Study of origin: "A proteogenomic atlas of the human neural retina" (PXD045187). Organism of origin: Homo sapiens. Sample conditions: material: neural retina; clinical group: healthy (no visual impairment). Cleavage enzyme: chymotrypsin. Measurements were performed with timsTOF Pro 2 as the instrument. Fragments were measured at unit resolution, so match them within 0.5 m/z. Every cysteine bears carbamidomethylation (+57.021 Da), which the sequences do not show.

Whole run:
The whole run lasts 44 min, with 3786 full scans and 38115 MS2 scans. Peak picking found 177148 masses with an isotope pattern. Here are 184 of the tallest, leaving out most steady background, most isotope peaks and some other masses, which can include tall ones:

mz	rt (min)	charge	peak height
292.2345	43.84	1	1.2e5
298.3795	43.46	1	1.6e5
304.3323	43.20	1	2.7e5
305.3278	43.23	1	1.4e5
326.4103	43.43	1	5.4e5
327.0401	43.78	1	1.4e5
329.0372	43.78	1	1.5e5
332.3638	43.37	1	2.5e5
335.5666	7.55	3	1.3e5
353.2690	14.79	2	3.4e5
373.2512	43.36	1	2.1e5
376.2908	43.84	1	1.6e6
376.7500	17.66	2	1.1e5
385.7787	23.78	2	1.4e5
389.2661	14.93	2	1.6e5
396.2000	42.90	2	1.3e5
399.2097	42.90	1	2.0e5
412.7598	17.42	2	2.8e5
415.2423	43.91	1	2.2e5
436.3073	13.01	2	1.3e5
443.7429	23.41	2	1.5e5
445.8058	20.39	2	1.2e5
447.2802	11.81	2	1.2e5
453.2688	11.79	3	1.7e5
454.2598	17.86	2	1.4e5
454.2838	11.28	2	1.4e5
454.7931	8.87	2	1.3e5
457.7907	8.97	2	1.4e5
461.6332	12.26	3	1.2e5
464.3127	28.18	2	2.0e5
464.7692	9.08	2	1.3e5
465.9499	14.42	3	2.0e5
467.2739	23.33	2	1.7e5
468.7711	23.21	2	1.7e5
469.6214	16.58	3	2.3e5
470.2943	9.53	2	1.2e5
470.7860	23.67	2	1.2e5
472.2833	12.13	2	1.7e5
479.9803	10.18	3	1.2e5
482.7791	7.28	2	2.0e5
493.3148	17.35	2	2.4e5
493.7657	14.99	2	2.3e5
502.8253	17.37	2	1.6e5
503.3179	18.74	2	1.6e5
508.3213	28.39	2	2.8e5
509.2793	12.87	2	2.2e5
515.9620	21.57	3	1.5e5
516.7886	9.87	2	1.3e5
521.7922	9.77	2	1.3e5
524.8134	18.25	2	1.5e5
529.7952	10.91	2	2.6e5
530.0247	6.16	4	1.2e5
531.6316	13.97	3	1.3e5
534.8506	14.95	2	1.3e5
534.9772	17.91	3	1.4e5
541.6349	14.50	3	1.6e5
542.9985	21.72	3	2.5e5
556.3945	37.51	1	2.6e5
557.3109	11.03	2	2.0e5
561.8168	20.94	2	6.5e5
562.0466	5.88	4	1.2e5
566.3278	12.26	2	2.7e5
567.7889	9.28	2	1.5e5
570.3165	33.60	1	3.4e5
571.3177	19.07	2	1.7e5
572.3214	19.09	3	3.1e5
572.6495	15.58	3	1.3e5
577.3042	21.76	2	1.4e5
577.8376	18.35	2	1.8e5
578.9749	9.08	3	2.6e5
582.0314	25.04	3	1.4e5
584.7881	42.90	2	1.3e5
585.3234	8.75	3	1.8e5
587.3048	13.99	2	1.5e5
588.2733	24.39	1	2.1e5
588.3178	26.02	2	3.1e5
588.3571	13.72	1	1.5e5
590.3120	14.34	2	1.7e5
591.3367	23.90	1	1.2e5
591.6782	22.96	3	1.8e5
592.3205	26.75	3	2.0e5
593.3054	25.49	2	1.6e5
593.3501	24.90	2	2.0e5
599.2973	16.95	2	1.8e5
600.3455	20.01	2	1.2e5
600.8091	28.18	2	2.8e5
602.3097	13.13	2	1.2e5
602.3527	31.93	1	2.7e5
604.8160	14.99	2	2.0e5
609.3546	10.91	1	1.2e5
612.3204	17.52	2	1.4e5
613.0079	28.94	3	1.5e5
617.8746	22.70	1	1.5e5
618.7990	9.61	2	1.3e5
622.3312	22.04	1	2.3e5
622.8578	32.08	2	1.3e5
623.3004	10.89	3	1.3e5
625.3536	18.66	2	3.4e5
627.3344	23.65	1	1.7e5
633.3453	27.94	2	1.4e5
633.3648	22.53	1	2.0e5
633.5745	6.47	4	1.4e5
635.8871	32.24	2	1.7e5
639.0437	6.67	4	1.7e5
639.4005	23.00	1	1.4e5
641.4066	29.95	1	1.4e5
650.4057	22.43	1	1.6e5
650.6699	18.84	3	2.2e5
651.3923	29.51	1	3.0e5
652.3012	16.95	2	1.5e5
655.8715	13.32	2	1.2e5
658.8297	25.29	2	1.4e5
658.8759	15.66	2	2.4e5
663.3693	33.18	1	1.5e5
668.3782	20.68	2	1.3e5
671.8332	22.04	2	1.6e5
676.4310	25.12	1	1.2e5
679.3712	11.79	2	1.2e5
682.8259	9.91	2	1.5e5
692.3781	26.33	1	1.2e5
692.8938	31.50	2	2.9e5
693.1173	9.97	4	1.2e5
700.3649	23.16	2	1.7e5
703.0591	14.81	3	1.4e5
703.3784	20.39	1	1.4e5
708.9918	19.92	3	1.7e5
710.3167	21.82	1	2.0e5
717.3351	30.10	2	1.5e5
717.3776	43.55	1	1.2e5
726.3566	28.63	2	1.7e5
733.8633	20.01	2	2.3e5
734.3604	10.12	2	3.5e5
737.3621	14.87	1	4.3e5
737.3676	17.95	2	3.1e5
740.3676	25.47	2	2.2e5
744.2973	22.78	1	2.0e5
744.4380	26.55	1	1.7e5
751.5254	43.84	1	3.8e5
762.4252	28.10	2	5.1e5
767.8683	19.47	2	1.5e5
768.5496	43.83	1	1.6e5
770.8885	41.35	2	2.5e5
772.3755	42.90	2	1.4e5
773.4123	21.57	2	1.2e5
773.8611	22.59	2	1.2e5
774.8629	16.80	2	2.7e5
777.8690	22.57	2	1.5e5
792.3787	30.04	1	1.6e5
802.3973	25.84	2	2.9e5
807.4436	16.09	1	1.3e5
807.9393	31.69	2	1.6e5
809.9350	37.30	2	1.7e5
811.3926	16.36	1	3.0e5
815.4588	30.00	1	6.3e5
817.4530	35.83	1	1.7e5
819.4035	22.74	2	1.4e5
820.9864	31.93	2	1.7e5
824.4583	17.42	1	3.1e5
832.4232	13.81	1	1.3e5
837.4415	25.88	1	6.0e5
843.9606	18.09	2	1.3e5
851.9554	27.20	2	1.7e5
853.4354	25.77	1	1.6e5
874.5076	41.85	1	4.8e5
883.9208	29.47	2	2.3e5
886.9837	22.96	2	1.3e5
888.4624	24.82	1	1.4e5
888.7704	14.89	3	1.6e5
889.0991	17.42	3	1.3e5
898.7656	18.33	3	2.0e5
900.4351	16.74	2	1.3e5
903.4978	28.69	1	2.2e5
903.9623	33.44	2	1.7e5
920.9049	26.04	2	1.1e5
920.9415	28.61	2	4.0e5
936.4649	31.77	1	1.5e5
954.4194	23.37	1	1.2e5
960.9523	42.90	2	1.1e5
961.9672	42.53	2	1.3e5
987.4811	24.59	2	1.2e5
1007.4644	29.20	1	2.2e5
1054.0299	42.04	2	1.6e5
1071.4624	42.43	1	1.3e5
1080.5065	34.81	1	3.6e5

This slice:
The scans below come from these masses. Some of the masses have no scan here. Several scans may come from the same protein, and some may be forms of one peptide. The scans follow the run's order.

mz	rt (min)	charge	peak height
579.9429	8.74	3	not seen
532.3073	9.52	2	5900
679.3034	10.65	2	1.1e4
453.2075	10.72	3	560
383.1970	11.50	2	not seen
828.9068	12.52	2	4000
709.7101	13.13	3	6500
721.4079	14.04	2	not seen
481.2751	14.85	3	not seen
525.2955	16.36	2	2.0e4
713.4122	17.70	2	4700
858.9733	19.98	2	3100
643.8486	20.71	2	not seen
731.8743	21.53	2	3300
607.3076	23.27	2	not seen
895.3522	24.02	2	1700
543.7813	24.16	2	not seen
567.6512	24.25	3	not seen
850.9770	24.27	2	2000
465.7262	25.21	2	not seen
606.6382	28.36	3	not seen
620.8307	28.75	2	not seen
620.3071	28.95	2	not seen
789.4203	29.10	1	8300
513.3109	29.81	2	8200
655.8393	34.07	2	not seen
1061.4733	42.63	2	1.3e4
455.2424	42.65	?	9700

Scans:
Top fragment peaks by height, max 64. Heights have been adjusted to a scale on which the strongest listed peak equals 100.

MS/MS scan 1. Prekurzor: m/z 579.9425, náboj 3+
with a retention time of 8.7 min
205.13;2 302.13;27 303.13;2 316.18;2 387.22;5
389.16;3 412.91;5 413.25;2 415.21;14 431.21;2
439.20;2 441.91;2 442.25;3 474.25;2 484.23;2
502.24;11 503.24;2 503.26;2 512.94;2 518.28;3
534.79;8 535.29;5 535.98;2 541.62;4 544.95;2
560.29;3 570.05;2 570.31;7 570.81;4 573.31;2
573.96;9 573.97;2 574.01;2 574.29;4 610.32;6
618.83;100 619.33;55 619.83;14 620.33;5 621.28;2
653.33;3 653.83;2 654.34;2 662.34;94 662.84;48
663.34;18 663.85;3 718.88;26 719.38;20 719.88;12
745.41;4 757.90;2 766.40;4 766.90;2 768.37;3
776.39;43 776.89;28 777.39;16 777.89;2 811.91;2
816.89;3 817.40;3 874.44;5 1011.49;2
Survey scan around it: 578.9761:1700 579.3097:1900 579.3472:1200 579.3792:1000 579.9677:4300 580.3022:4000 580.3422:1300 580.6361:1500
Assignments:
745.41  y(7)
874.44  y(8)
1011.49  y(9)
534.79  y(10)²⁺
570.31  y(11)²⁺
618.83  y(12)²⁺
662.34  y(13)²⁺
718.88  y(14)²⁺
776.39  y(15)²⁺
811.91  y(16)²⁺
302.13  b(3)
415.21  b(4)
502.24  b(5)
484.23  b(5)-H2O
387.22  a(4)
573.96  parent-H2O³⁺
503.24  b(5) isotope
Call: DADLSPAGHEEAKRGGQ
Certainty: 99%
Protein: Phosphoglycerate mutase 1 (PGAM1, P18669) (or a close relative)

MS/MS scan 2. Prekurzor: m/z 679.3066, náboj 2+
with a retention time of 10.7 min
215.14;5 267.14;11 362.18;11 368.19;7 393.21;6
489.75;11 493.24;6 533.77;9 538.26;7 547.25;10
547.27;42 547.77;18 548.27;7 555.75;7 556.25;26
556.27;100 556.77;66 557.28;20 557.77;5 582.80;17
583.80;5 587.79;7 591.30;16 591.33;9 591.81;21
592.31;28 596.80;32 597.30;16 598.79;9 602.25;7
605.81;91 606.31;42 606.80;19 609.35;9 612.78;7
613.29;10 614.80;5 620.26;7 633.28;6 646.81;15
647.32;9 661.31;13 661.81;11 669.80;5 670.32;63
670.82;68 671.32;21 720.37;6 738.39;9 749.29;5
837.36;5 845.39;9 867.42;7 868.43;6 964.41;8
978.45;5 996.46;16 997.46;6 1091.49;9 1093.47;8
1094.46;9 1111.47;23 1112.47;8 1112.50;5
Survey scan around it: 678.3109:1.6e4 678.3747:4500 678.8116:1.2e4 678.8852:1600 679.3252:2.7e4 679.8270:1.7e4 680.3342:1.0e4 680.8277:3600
Assignments:
362.18  y(3)
620.26  y(5)
749.29  y(6)
1091.49  y(9)
614.80  y(10)²⁺
267.14  b(2)
368.19  b(3)
609.35  b(5)
738.39  b(6)
867.42  b(7)
996.46  b(8)
1111.47  b(9)
556.27  b(9)²⁺
602.25  y(5)-H2O
591.30  b(5)-H2O
592.31  b(5)-NH3
720.37  b(6)-H2O
978.45  b(8)-H2O
1093.47  b(9)-H2O
1094.46  b(9)-NH3
605.81  b(10)²⁺ or y(10)-H2O²⁺
670.32  parent-H2O²⁺
997.46  b(8) isotope
1112.47  b(9) isotope
Call: EHTKIEEEDVE
Certainty: 99%
Protein: Phosducin (PDC, P20941)

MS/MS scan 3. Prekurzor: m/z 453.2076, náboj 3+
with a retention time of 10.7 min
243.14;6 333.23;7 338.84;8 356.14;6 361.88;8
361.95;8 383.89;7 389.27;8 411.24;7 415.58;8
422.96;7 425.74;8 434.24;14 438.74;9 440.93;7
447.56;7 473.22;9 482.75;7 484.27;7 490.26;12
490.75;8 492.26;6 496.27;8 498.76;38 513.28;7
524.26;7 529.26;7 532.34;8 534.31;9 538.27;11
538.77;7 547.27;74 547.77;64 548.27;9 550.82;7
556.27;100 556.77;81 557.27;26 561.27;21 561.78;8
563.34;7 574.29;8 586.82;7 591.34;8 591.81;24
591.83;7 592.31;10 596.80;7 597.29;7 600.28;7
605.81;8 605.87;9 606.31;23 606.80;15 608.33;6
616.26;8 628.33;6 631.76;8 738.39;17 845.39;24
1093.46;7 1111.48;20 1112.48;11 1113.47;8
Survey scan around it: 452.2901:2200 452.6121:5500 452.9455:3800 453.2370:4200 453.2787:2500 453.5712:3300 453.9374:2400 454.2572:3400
Same neutral mass as scan 2, at another charge and at about the same time. Recurring here: that scan's b(6), b(9), b(9)²⁺ and y(3).
Assignments:
361.88  y(3)
496.27  b(4)
738.39  b(6)
434.24  b(7)²⁺
498.76  b(8)²⁺
1111.48  b(9)
556.27  b(9)²⁺
473.22  y(4)-H2O
1093.46  b(9)-H2O
547.27  b(9)-H2O²⁺
605.81  b(10)²⁺ or y(10)-H2O²⁺
1112.48  b(9) isotope
Call: EHTKIEEEDVE
Certainty: 99%
Protein: Phosducin (PDC, P20941)

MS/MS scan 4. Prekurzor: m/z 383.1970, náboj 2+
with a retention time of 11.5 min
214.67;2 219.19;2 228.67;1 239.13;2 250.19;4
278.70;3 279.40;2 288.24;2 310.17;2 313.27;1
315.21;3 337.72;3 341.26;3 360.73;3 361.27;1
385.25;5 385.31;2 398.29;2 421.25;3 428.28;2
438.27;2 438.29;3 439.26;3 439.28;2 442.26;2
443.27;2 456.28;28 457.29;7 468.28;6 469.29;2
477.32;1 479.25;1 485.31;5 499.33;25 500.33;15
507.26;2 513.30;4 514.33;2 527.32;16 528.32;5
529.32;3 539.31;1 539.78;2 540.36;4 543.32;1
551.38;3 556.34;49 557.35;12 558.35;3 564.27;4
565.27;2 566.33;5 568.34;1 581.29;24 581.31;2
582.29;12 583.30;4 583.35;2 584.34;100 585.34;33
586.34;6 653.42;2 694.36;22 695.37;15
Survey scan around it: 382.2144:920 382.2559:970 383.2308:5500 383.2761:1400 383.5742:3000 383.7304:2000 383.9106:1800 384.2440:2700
Assignments:
581.29  y(5)
694.36  y(6)
341.26  b(3)
456.28  b(4)
527.32  b(5)
584.34  b(6)
564.27  y(5)-NH3
438.29  b(4)-H2O
439.26  b(4)-NH3
566.33  b(6)-H2O
499.33  a(5)
556.34  a(6)
457.29  b(4) isotope
528.32  b(5) isotope
565.27  y(5)-NH3 isotope
585.34  b(6) isotope
Call: ALRDAGY
Certainty: 98%
Protein: Phosphoglycerate mutase 1 (PGAM1, P18669) (or a close relative)

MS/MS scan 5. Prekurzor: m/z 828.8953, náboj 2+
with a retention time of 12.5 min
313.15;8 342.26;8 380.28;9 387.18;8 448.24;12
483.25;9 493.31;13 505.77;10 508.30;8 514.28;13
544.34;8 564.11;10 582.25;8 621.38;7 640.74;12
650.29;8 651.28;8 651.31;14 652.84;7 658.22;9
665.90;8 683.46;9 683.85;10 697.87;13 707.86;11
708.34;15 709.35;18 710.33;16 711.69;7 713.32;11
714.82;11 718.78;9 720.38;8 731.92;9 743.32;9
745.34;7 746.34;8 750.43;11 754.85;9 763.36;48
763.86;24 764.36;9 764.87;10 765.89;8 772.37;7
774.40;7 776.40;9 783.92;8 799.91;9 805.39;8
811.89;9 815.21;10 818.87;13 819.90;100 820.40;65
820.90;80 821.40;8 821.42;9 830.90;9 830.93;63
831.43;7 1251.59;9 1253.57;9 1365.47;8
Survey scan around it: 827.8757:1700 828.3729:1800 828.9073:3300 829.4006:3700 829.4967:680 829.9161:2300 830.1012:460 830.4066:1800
Assignments:
650.29  y(5)
651.31  y(10)²⁺
707.86  y(11)²⁺
493.31  b(4)
621.38  b(5)
750.43  b(6)
1251.59  b(10)
1365.47  b(11)
683.46  b(11)²⁺
763.36  b(12)²⁺
819.90  parent-H2O²⁺
Call: ELIHKEKEDENCL
Certainty: 99%
Protein: Phosducin (PDC, P20941)

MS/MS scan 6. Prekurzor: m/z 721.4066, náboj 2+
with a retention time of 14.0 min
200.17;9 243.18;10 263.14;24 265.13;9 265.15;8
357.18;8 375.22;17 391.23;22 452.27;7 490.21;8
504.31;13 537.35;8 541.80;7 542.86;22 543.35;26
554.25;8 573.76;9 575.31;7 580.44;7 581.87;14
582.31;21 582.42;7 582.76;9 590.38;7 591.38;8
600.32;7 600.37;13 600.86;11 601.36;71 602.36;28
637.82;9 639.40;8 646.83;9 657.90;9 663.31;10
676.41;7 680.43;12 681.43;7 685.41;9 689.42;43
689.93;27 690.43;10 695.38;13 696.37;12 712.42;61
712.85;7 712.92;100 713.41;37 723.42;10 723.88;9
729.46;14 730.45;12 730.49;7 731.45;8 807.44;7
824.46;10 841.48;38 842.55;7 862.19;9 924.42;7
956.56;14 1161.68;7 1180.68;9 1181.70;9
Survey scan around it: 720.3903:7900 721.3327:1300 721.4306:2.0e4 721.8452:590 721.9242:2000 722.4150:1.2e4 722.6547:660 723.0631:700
Assignments:
263.14  y(2)
391.23  y(3)
504.31  y(4)
601.36  y(5)
729.46  y(6)
956.56  y(8)
542.86  y(9)²⁺
243.18  b(2)
600.37  b(5)
841.48  b(7)
590.38  b(10)²⁺
591.38  y(10)-H2O²⁺
582.31  b(5)-H2O
695.38  b(6)-H2O
824.46  b(7)-NH3
1161.68  b(10)-H2O
685.41  a(6)
712.42  parent-H2O²⁺
602.36  y(5) isotope
Call: ELDKNLKPIKPM[+15.9949]
Certainty: 99%
Protein: Phosphoglycerate mutase 1 (PGAM1, P18669) (or a close relative)

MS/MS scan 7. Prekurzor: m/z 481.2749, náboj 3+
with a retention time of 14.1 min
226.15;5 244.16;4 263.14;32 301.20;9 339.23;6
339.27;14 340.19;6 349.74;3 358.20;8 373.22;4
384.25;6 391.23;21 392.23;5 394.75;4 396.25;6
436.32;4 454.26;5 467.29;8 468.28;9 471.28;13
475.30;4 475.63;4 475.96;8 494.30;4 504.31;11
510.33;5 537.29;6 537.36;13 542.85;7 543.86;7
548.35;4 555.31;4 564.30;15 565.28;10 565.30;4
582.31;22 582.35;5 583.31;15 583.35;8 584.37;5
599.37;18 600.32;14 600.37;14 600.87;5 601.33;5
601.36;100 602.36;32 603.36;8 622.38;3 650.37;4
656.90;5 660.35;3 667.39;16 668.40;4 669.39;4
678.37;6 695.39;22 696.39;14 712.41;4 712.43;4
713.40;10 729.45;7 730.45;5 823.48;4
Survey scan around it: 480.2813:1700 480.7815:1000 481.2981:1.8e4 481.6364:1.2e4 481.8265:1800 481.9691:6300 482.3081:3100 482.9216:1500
The same neutral mass as scan 6, in a different charge state and at about the same time. Shared peaks include that scan's y(2), y(3), y(4), y(5), y(6) and y(9)²⁺.
Assignments:
263.14  y(2)
391.23  y(3)
504.31  y(4)
601.36  y(5)
729.45  y(6)
542.85  y(9)²⁺
656.90  y(11)²⁺
358.20  b(3)
713.40  b(6)
373.22  y(3)-H2O
468.28  b(4)-H2O
582.31  b(5)-H2O
695.39  b(6)-H2O
823.48  b(7)-H2O
392.23  y(3) isotope
602.36  y(5) isotope
Call: ELDKNLKPIKPM[+15.9949]
Certainty: 99%
Protein: Phosphoglycerate mutase 1 (PGAM1, P18669) (or a close relative)

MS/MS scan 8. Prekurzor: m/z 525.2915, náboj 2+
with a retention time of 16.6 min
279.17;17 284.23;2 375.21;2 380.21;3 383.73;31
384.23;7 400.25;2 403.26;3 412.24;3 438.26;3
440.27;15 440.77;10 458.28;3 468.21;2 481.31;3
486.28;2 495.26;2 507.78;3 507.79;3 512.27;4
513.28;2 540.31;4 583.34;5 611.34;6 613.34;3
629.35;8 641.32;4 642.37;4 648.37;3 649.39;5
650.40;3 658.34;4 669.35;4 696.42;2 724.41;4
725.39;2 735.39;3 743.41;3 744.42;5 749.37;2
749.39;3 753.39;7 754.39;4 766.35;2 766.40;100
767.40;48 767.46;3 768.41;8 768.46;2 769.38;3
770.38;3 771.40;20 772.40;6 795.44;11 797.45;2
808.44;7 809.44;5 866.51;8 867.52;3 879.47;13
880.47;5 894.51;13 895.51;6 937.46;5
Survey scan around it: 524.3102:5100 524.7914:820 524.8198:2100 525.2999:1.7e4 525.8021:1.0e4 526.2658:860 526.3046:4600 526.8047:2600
Assignments:
384.23  y(3)
540.31  y(4)
669.35  y(5)
766.40  y(6)
383.73  y(6)²⁺
879.47  y(7)
440.27  y(7)²⁺
284.23  b(3)
795.44  b(7)
894.51  b(8)
749.39  y(6)-NH3
648.37  b(6)-H2O
649.39  b(6)-NH3
767.40  y(6) isotope
880.47  y(7) isotope
895.51  b(8) isotope
Call: GLLPEREVH
Certainty: 99%
Protein: Phosducin (PDC, P20941)

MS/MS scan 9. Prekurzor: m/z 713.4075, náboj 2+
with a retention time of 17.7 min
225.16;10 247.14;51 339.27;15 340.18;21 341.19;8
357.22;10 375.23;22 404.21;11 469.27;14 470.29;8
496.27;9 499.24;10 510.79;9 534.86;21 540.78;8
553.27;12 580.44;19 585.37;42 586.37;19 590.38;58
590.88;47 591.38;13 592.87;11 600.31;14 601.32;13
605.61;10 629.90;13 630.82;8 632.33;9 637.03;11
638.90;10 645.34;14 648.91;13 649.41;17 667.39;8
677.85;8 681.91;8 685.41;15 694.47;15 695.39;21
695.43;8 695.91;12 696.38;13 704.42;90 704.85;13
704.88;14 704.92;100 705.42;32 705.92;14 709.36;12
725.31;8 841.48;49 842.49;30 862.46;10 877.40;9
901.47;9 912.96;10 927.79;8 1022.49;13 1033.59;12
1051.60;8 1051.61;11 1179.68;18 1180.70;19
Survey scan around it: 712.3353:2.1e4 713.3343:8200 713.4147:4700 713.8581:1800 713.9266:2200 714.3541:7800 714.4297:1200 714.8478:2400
Relative to scan 6, the neutral mass is about 16.00 Da lighter. Shared peaks include scan 6's b(5), b(7) and b(10)²⁺. Moved by the same mass, divided by the ion's charge: scan 6's y(2) to 247.14, y(3) to 375.23, y(5) to 585.37, y(9)²⁺ to 534.86.
Assignments:
247.14  y(2)
375.23  y(3)
585.37  y(5)
534.86  y(9)²⁺
648.91  y(11)²⁺
600.31  b(5)
841.48  b(7)
1051.61  b(9)
1179.68  b(10)
590.38  b(10)²⁺
225.16  b(2)-H2O
340.18  b(3)-H2O
469.27  b(4)-NH3
695.39  b(6)-H2O
1033.59  b(9)-H2O
685.41  a(6)
704.42  parent-H2O²⁺
586.37  y(5) isotope
842.49  b(7) isotope
Call: ELDKNLKPIKPM
Certainty: 99%
Protein: Phosphoglycerate mutase 1 (PGAM1, P18669) (or a close relative)

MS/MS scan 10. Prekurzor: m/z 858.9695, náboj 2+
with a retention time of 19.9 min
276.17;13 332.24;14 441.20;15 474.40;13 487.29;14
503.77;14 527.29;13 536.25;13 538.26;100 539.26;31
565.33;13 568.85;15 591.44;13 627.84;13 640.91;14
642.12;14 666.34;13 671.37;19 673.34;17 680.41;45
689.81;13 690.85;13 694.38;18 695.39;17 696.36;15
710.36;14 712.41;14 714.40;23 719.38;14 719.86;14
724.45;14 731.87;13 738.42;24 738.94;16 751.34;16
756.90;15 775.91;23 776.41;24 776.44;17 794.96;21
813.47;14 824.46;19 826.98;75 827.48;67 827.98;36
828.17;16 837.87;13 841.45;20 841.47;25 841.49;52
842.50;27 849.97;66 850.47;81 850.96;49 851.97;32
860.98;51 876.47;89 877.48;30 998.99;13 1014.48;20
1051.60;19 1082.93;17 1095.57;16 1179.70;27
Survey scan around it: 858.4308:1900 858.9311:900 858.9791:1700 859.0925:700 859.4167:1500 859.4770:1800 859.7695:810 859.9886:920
Relative to scan 7, this peptide measures about 275.12 Da heavier. Shifted by that mass, divided by the ion's charge: that scan's y(2) to 538.26 (y(4) here), y(3) to 666.34 (y(5) here), y(5) to 876.47 (y(7) here), y(9)²⁺ to 680.41 (y(11)²⁺ here).
Assignments:
441.20  y(3)
538.26  y(4)
666.34  y(5)
876.47  y(7)
680.41  y(11)²⁺
841.49  b(7)
1051.60  b(9)
1179.70  b(10)
276.17  y(2)-H2O
824.46  b(7)-NH3
813.47  a(7)
849.97  parent-H2O²⁺
539.26  y(4) isotope
842.50  b(7) isotope
877.48  y(7) isotope
Call: ELDKNLKPIKPM[+15.9949]QF
Certainty: 99%
Protein: Phosphoglycerate mutase 1 (PGAM1, P18669) (or a close relative)

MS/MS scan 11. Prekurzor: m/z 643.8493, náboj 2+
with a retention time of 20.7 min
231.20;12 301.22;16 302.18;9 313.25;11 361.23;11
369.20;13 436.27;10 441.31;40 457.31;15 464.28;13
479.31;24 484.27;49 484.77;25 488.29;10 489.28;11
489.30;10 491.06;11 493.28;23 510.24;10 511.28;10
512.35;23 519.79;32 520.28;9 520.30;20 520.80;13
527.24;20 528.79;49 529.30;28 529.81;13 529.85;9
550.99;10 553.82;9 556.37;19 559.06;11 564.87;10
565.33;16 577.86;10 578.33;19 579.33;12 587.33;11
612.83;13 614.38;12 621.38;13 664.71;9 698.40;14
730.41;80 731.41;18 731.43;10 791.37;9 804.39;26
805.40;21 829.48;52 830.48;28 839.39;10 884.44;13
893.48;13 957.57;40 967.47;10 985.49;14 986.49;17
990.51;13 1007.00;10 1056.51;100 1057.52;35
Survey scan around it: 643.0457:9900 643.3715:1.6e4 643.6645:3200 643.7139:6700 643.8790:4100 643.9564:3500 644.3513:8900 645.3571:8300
Assignments:
231.20  y(2)
313.25  b(3)
441.31  b(4)
512.35  b(5)
698.40  b(7)
884.44  b(9)
985.49  b(10)
1056.51  b(11)
528.79  b(11)²⁺
967.47  b(10)-H2O
484.27  a(5) or b(10)-H2O²⁺
1057.52  b(11) isotope
Call: AKIQAGEGETAVL
Certainty: 99%
Protein: Early endosome antigen 1 (EEA1, Q15075)

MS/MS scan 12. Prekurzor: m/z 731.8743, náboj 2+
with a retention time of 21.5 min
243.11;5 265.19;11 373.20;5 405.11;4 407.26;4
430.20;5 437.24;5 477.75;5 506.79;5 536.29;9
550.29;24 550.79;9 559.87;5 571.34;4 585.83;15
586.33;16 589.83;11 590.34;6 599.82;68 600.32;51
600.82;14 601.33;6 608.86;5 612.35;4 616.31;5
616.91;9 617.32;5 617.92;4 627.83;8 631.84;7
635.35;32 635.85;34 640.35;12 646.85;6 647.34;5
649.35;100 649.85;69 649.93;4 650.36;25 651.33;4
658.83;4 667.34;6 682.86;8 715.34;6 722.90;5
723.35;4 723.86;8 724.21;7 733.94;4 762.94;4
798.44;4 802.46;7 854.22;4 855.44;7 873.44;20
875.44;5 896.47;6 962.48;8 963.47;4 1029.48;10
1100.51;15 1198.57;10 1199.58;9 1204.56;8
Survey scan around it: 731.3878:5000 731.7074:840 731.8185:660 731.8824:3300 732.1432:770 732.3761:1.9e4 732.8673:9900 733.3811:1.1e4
Assignments:
265.19  y(2)
590.34  y(5)
962.48  y(8)
646.85  y(11)²⁺
373.20  b(4)
616.31  b(6)
873.44  b(8)
550.29  b(10)²⁺
1198.57  b(11)
599.82  b(11)²⁺
649.35  b(12)²⁺
855.44  b(8)-H2O
722.90  parent-H2O²⁺
963.47  y(8) isotope
1199.58  b(11) isotope
Call: VADSKDKEPEVVF
Certainty: 99%
Protein: Platelet-activating factor acetylhydrolase IB subunit alpha1 (PAFAH1B3, Q15102)

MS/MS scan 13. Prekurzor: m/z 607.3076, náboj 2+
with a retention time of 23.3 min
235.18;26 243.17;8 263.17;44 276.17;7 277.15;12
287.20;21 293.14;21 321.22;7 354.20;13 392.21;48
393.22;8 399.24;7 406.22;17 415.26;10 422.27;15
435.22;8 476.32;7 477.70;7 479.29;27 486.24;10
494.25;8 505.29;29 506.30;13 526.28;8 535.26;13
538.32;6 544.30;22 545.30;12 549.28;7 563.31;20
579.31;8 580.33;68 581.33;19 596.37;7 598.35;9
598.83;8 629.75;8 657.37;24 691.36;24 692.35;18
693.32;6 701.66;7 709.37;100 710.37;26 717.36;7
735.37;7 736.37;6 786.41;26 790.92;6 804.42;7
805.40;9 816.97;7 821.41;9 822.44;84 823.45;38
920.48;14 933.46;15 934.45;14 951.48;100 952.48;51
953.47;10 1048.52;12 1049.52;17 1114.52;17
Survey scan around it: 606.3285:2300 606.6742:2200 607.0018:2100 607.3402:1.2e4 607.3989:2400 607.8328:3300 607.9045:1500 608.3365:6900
Assignments:
422.27  y(3)
479.29  y(4)
580.33  y(5)
709.37  y(6)
822.44  y(7)
951.48  y(8)
476.32  y(8)²⁺
1114.52  y(9)
263.17  b(2)
392.21  b(3)
505.29  b(4)
735.37  b(6)
920.48  b(8)
1048.52  b(9)
276.17  y(2)-H2O
277.15  y(2)-NH3
563.31  y(5)-NH3
691.36  y(6)-H2O
804.42  y(7)-H2O
805.40  y(7)-NH3
933.46  y(8)-H2O
717.36  b(6)-H2O
235.18  a(2)
598.35  parent-H2O²⁺
393.22  b(3) isotope
506.30  b(4) isotope
581.33  y(5) isotope
710.37  y(6) isotope
823.45  y(7) isotope
952.48  y(8) isotope
Call: VYELETGKQF
Certainty: 99%
Protein: Phosducin (PDC, P20941)

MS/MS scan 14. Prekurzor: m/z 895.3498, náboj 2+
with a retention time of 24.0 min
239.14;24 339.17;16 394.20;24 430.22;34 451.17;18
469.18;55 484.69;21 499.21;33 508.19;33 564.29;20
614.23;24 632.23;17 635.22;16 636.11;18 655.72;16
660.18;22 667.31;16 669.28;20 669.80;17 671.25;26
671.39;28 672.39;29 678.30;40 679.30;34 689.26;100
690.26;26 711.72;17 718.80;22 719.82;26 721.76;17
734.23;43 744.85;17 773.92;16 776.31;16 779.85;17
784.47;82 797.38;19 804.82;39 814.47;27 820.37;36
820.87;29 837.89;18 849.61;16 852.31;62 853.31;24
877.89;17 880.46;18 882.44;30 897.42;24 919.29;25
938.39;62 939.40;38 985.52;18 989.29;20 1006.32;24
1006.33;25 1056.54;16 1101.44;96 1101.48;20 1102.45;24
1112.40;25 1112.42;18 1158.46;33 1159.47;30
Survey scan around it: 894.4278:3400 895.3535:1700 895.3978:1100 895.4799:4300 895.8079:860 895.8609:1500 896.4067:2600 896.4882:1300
Assignments:
239.14  y(2)
469.18  y(4)
632.23  y(5)
689.26  y(6)
852.31  y(7)
1112.40  y(9)
678.30  b(6)
938.39  b(8)
1101.44  b(9)
1158.46  b(10)
804.82  b(14)²⁺
451.17  y(4)-H2O
614.23  y(5)-H2O
671.25  y(6)-H2O
660.18  b(6)-H2O
690.26  y(6) isotope
853.31  y(7) isotope
939.40  b(8) isotope
1159.47  b(10) isotope
Call: RGGYEDPYYGYDDGY
Certainty: 99%
Protein: Heterogeneous nuclear ribonucleoprotein R (HNRNPR, O43390)

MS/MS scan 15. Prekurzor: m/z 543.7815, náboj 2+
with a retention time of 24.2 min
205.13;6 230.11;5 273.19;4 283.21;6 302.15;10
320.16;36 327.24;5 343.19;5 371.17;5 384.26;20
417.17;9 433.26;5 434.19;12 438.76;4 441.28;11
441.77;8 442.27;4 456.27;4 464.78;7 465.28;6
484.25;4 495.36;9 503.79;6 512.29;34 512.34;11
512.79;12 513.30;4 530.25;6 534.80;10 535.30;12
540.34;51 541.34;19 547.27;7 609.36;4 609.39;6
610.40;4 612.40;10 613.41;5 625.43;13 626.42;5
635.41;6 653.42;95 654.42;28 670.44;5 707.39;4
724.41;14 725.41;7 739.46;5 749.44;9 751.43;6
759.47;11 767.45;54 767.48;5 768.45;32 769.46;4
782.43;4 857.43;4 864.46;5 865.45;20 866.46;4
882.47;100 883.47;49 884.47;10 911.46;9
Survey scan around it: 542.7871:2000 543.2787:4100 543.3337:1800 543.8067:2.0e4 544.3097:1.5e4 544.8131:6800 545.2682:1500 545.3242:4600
Assignments:
205.13  y(1)
320.16  y(2)
434.19  y(3)
547.27  y(4)
464.78  y(8)²⁺
384.26  b(4)
441.28  b(5)
540.34  b(6)
653.42  b(7)
767.45  b(8)
882.47  b(9)
302.15  y(2)-H2O
417.17  y(3)-NH3
530.25  y(4)-NH3
911.46  y(8)-NH3
635.41  b(7)-H2O
749.44  b(8)-H2O
864.46  b(9)-H2O
865.45  b(9)-NH3
512.34  a(6)
625.43  a(7)
739.46  a(8)
534.80  parent-H2O²⁺
541.34  b(6) isotope
654.42  b(7) isotope
866.46  b(9)-NH3 isotope
883.47  b(9) isotope
Call: TGPKGVINDW
Certainty: 99%
Protein: Phosducin (PDC, P20941) (or a close relative)

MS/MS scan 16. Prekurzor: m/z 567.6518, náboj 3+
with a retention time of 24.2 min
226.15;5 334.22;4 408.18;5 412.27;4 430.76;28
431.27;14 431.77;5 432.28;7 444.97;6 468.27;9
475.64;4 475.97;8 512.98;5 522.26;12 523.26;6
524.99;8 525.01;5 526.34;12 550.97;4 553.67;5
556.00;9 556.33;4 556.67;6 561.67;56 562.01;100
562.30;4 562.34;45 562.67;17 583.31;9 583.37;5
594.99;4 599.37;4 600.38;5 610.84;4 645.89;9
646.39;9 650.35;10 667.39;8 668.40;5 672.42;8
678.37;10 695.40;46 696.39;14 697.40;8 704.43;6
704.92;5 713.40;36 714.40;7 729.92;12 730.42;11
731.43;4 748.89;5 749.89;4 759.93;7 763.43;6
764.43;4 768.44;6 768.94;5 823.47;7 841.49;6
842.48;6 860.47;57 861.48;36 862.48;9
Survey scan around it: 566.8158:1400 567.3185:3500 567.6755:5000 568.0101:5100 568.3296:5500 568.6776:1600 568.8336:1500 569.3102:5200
Against scan 10, the neutral mass is about 15.99 Da lighter. Recurring here: that scan's b(7). Moved by the same mass, divided by the ion's charge: scan 10's y(4) to 522.26, y(5) to 650.35, y(7) to 860.47, y(11)²⁺ to 672.42.
Assignments:
522.26  y(4)
650.35  y(5)
763.43  y(6)
860.47  y(7)
430.76  y(7)²⁺
672.42  y(11)²⁺
729.92  y(12)²⁺
524.99  y(13)³⁺
600.38  b(5)
713.40  b(6)
841.49  b(7)
526.34  b(9)²⁺
704.43  b(12)²⁺
468.27  b(4)-H2O
583.31  b(5)-NH3
695.40  b(6)-H2O or b(12)-H2O²⁺
562.01  parent-H2O³⁺
714.40  b(6) isotope
861.48  y(7) isotope
Call: ELDKNLKPIKPMQF
Certainty: 99%
Protein: Phosphoglycerate mutase 1 (PGAM1, P18669) (or a close relative)

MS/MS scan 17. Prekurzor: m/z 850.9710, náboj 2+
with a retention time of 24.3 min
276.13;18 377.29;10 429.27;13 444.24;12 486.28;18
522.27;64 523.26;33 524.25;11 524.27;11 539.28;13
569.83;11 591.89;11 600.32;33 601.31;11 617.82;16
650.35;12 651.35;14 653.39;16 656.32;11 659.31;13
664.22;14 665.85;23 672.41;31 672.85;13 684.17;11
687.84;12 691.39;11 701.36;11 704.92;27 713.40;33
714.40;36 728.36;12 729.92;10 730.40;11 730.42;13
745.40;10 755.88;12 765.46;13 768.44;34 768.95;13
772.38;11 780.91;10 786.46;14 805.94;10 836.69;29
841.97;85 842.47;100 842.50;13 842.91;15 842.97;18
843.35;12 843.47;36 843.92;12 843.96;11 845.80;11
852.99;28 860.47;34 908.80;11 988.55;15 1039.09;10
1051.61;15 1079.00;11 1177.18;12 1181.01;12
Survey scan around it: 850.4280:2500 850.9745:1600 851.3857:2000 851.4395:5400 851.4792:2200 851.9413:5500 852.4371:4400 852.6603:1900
Same neutral mass as scan 16, at another charge and at about the same time. Recurring here: scan 16's b(5), b(6), y(4), y(5), y(7), y(11)²⁺ and y(12)²⁺.
Assignments:
522.27  y(4)
650.35  y(5)
860.47  y(7)
988.55  y(8)
672.41  y(11)²⁺
729.92  y(12)²⁺
786.46  y(13)²⁺
486.28  b(4)
600.32  b(5)
713.40  b(6)
1051.61  b(9)
768.44  b(13)²⁺
276.13  y(2)-H2O
745.40  y(6)-H2O
843.47  y(7)-NH3
841.97  parent-H2O²⁺
601.31  b(5) isotope
Call: ELDKNLKPIKPMQF
Certainty: 99%
Protein: Phosphoglycerate mutase 1 (PGAM1, P18669) (or a close relative)

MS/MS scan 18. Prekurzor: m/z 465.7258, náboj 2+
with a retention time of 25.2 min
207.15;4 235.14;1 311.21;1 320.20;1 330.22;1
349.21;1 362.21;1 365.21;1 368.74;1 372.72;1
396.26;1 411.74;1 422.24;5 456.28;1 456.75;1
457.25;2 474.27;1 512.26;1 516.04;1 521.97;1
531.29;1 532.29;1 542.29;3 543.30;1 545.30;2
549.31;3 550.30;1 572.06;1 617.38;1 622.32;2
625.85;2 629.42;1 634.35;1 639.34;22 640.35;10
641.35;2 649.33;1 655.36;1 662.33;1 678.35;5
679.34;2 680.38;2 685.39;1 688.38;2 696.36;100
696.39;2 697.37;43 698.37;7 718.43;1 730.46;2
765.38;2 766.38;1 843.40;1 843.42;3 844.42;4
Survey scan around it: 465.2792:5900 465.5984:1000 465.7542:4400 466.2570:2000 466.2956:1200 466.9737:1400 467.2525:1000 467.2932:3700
Assignments:
542.29  y(4)
639.34  y(5)
696.36  y(6)
843.42  y(7)
422.24  y(7)²⁺
765.38  b(7)
678.35  y(6)-H2O
207.15  a(2)
543.30  y(4) isotope
640.35  y(5) isotope
Call: SFGPRYGF
Certainty: 99%
Protein: Phosducin (PDC, P20941)

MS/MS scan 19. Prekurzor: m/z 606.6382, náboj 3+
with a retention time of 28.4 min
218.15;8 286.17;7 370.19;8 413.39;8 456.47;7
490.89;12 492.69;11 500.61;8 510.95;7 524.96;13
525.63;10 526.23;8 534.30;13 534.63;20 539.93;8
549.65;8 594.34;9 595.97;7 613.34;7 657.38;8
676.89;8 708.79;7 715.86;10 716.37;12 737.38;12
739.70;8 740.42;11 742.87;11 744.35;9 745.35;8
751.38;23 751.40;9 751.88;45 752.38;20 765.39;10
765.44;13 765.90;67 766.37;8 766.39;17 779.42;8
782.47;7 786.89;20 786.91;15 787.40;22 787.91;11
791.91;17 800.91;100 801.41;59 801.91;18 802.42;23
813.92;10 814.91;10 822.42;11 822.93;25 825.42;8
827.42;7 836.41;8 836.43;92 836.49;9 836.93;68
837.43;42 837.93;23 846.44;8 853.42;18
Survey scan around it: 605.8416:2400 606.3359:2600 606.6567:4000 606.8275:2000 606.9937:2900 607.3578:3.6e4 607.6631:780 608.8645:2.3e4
Assignments:
218.15  y(2)
286.17  b(3)
744.35  b(7)
715.86  b(13)²⁺
765.44  b(14)²⁺
800.91  b(15)²⁺
836.43  b(16)²⁺
370.19  y(4)-H2O
526.23  b(5)-H2O
827.42  b(16)-H2O²⁺
Call: LGDEETVRKAMEAVAAQ
Certainty: 55%
Protein: Phosphoglycerate mutase 1 (PGAM1, P18669) (or a close relative), if the peptide is right

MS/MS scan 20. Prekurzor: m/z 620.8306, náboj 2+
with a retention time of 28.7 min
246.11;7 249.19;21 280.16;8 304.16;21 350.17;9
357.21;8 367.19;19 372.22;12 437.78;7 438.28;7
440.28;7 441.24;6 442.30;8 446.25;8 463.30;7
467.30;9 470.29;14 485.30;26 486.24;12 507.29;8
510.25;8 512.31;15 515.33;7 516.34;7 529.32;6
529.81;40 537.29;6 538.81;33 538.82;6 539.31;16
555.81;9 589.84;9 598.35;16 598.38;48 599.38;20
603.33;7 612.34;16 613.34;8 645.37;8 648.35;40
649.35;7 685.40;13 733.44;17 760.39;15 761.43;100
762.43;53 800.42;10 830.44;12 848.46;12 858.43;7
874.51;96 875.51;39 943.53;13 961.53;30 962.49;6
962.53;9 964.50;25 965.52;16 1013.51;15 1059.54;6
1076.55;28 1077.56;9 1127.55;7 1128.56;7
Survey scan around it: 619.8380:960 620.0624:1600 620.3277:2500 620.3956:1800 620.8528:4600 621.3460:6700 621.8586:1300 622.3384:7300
Assignments:
280.16  y(2)
367.19  y(3)
964.50  y(9)
1127.55  y(10)
648.35  b(6)
761.43  b(7)
874.51  b(8)
437.78  b(8)²⁺
961.53  b(9)
350.17  y(3)-NH3
463.30  y(4)-NH3
943.53  b(9)-H2O
249.19  a(2)
733.44  a(7)
649.35  b(6) isotope
762.43  b(7) isotope
875.51  b(8) isotope
962.49  b(9) isotope
965.52  y(9) isotope
Call: IYKGGELISNF
Certainty: 95%
Protein: Phosducin (PDC, P20941)

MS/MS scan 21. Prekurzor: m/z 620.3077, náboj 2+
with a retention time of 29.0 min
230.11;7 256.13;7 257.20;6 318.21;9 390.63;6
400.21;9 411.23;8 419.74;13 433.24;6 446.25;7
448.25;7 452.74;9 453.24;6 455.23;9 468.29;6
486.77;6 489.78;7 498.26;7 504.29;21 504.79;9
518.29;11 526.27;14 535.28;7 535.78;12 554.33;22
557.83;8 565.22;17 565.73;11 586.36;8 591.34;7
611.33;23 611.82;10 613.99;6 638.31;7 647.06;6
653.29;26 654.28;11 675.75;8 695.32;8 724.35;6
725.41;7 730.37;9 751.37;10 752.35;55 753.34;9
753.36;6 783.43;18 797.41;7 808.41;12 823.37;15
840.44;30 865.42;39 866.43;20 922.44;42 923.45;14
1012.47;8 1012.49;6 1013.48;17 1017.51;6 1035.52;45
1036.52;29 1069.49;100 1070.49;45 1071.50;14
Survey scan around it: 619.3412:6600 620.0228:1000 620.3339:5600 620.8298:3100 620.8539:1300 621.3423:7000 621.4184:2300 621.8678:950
Assignments:
318.21  y(2)
554.33  y(4)
783.43  y(6)
840.44  y(7)
1012.47  y(9)
1069.49  y(10)
535.28  y(10)²⁺
400.21  b(5)
823.37  b(9)
922.44  b(10)
1035.52  b(11)
518.29  b(11)²⁺
1017.51  b(11)-H2O
611.33  parent-H2O²⁺
923.45  b(10) isotope
1036.52  b(11) isotope
1070.49  y(10) isotope
Call: GIGGDGTQHVLW
Certainty: 99%
Protein: Platelet-activating factor acetylhydrolase IB subunit alpha1 (PAFAH1B3, Q15102)

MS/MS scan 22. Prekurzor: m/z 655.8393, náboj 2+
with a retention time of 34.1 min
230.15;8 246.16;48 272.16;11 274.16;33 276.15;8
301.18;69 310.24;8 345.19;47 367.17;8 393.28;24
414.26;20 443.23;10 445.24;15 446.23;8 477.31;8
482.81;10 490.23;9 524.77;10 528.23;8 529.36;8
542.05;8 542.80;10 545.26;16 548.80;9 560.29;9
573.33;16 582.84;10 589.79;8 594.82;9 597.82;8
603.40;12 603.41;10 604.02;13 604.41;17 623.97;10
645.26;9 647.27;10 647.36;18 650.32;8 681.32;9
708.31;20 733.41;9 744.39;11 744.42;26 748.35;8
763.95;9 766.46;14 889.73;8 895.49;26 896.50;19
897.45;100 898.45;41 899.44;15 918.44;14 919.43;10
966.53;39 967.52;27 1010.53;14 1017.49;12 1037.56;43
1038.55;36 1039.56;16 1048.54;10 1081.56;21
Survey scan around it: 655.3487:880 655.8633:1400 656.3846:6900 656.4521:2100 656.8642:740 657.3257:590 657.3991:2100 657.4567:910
Assignments:
393.28  y(3)
603.40  y(5)
766.46  y(6)
895.49  y(7)
966.53  y(8)
1037.56  y(9)
274.16  b(2)
345.19  b(3)
545.26  b(5)
708.31  b(6)
918.44  b(8)
1017.49  b(9)
276.15  y(2)-H2O
246.16  a(2)
896.50  y(7) isotope
919.43  b(8) isotope
967.52  y(8) isotope
1038.55  y(9) isotope
Call: CLAAEYPIVKF
Certainty: 99%
Protein: Phosducin (PDC, P20941)

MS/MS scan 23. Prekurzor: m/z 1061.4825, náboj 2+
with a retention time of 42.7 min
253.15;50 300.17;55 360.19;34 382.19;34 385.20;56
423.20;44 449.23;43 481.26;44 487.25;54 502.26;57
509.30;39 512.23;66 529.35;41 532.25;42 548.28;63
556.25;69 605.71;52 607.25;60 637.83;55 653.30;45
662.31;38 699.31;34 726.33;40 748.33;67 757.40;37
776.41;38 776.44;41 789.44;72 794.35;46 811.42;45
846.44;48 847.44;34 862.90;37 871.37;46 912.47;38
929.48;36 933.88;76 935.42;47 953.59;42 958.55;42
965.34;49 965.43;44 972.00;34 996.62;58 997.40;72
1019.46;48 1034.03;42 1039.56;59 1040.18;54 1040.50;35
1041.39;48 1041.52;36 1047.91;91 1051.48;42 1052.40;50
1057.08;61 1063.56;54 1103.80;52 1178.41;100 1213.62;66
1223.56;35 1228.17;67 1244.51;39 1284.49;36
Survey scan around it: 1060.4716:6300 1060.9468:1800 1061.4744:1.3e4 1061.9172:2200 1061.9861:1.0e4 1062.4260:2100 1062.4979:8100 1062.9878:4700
Assignments:
253.15  y(2)
382.19  y(3)
481.26  y(4)
653.30  y(6)
871.37  y(8)
300.17  b(3)
846.44  b(8)
757.40  b(7)-H2O
1052.40  parent-H2O²⁺
Call: ISVAEQFAEEFFAGDVESF
Certainty: 90%
Protein: Phosducin (PDC, P20941)

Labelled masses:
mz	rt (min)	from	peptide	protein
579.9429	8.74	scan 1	DADLSPAGHEEAKRGGQ	PGAM1 (or a close relative)
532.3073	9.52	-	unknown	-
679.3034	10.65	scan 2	EHTKIEEEDVE	PDC
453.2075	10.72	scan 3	EHTKIEEEDVE	PDC
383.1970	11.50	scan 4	ALRDAGY	PGAM1 (or a close relative)
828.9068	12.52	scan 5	ELIHKEKEDENCL	PDC
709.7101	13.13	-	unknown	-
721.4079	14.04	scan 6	ELDKNLKPIKPM[+15.9949]	PGAM1 (or a close relative)
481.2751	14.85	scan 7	ELDKNLKPIKPM[+15.9949]	PGAM1 (or a close relative)
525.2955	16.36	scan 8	GLLPEREVH	PDC
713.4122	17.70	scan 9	ELDKNLKPIKPM	PGAM1 (or a close relative)
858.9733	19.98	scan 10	ELDKNLKPIKPM[+15.9949]QF	PGAM1 (or a close relative)
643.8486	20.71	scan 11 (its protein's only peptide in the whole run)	AKIQAGEGETAVL	EEA1 (rests on one peptide)
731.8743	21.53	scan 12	VADSKDKEPEVVF	PAFAH1B3
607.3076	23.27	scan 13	VYELETGKQF	PDC
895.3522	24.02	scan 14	RGGYEDPYYGYDDGY	HNRNPR
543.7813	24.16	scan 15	TGPKGVINDW	PDC (or a close relative)
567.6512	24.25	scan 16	ELDKNLKPIKPMQF	PGAM1 (or a close relative)
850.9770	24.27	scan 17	ELDKNLKPIKPMQF	PGAM1 (or a close relative)
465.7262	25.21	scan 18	SFGPRYGF	PDC
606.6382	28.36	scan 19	LGDEETVRKAMEAVAAQ (uncertain)	PGAM1 (or a close relative), if the peptide is right
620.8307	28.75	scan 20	IYKGGELISNF	PDC
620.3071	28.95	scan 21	GIGGDGTQHVLW	PAFAH1B3
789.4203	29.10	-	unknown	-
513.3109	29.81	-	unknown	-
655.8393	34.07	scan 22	CLAAEYPIVKF	PDC
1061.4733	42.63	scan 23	ISVAEQFAEEFFAGDVESF	PDC
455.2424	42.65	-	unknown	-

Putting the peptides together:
- Scans 1, 4, 6, 7, 9, 10, 16 and 17: 4 peptides of Phosphoglycerate mutase 1 (PGAM1, P18669). These scans cover residues 27-50 and 219-232 of its 254 residues. Each could also come from a close relative. Scan 19 may belong here too.
- Scans 2, 3, 5, 8, 13, 15, 18, 20, 22 and 23: 9 peptides of Phosducin (PDC, P20941). These scans cover residues 20-29, 78-90, 106-123, 157-167, 191-220, 225-233 and 236-246 of its 246 residues. 1 of the peptides could also come from a close relative.
- Scans 12 and 21: 2 peptides of Platelet-activating factor acetylhydrolase IB subunit alpha1 (PAFAH1B3, Q15102). These scans cover residues 31-43 and 71-82 of its 231 residues.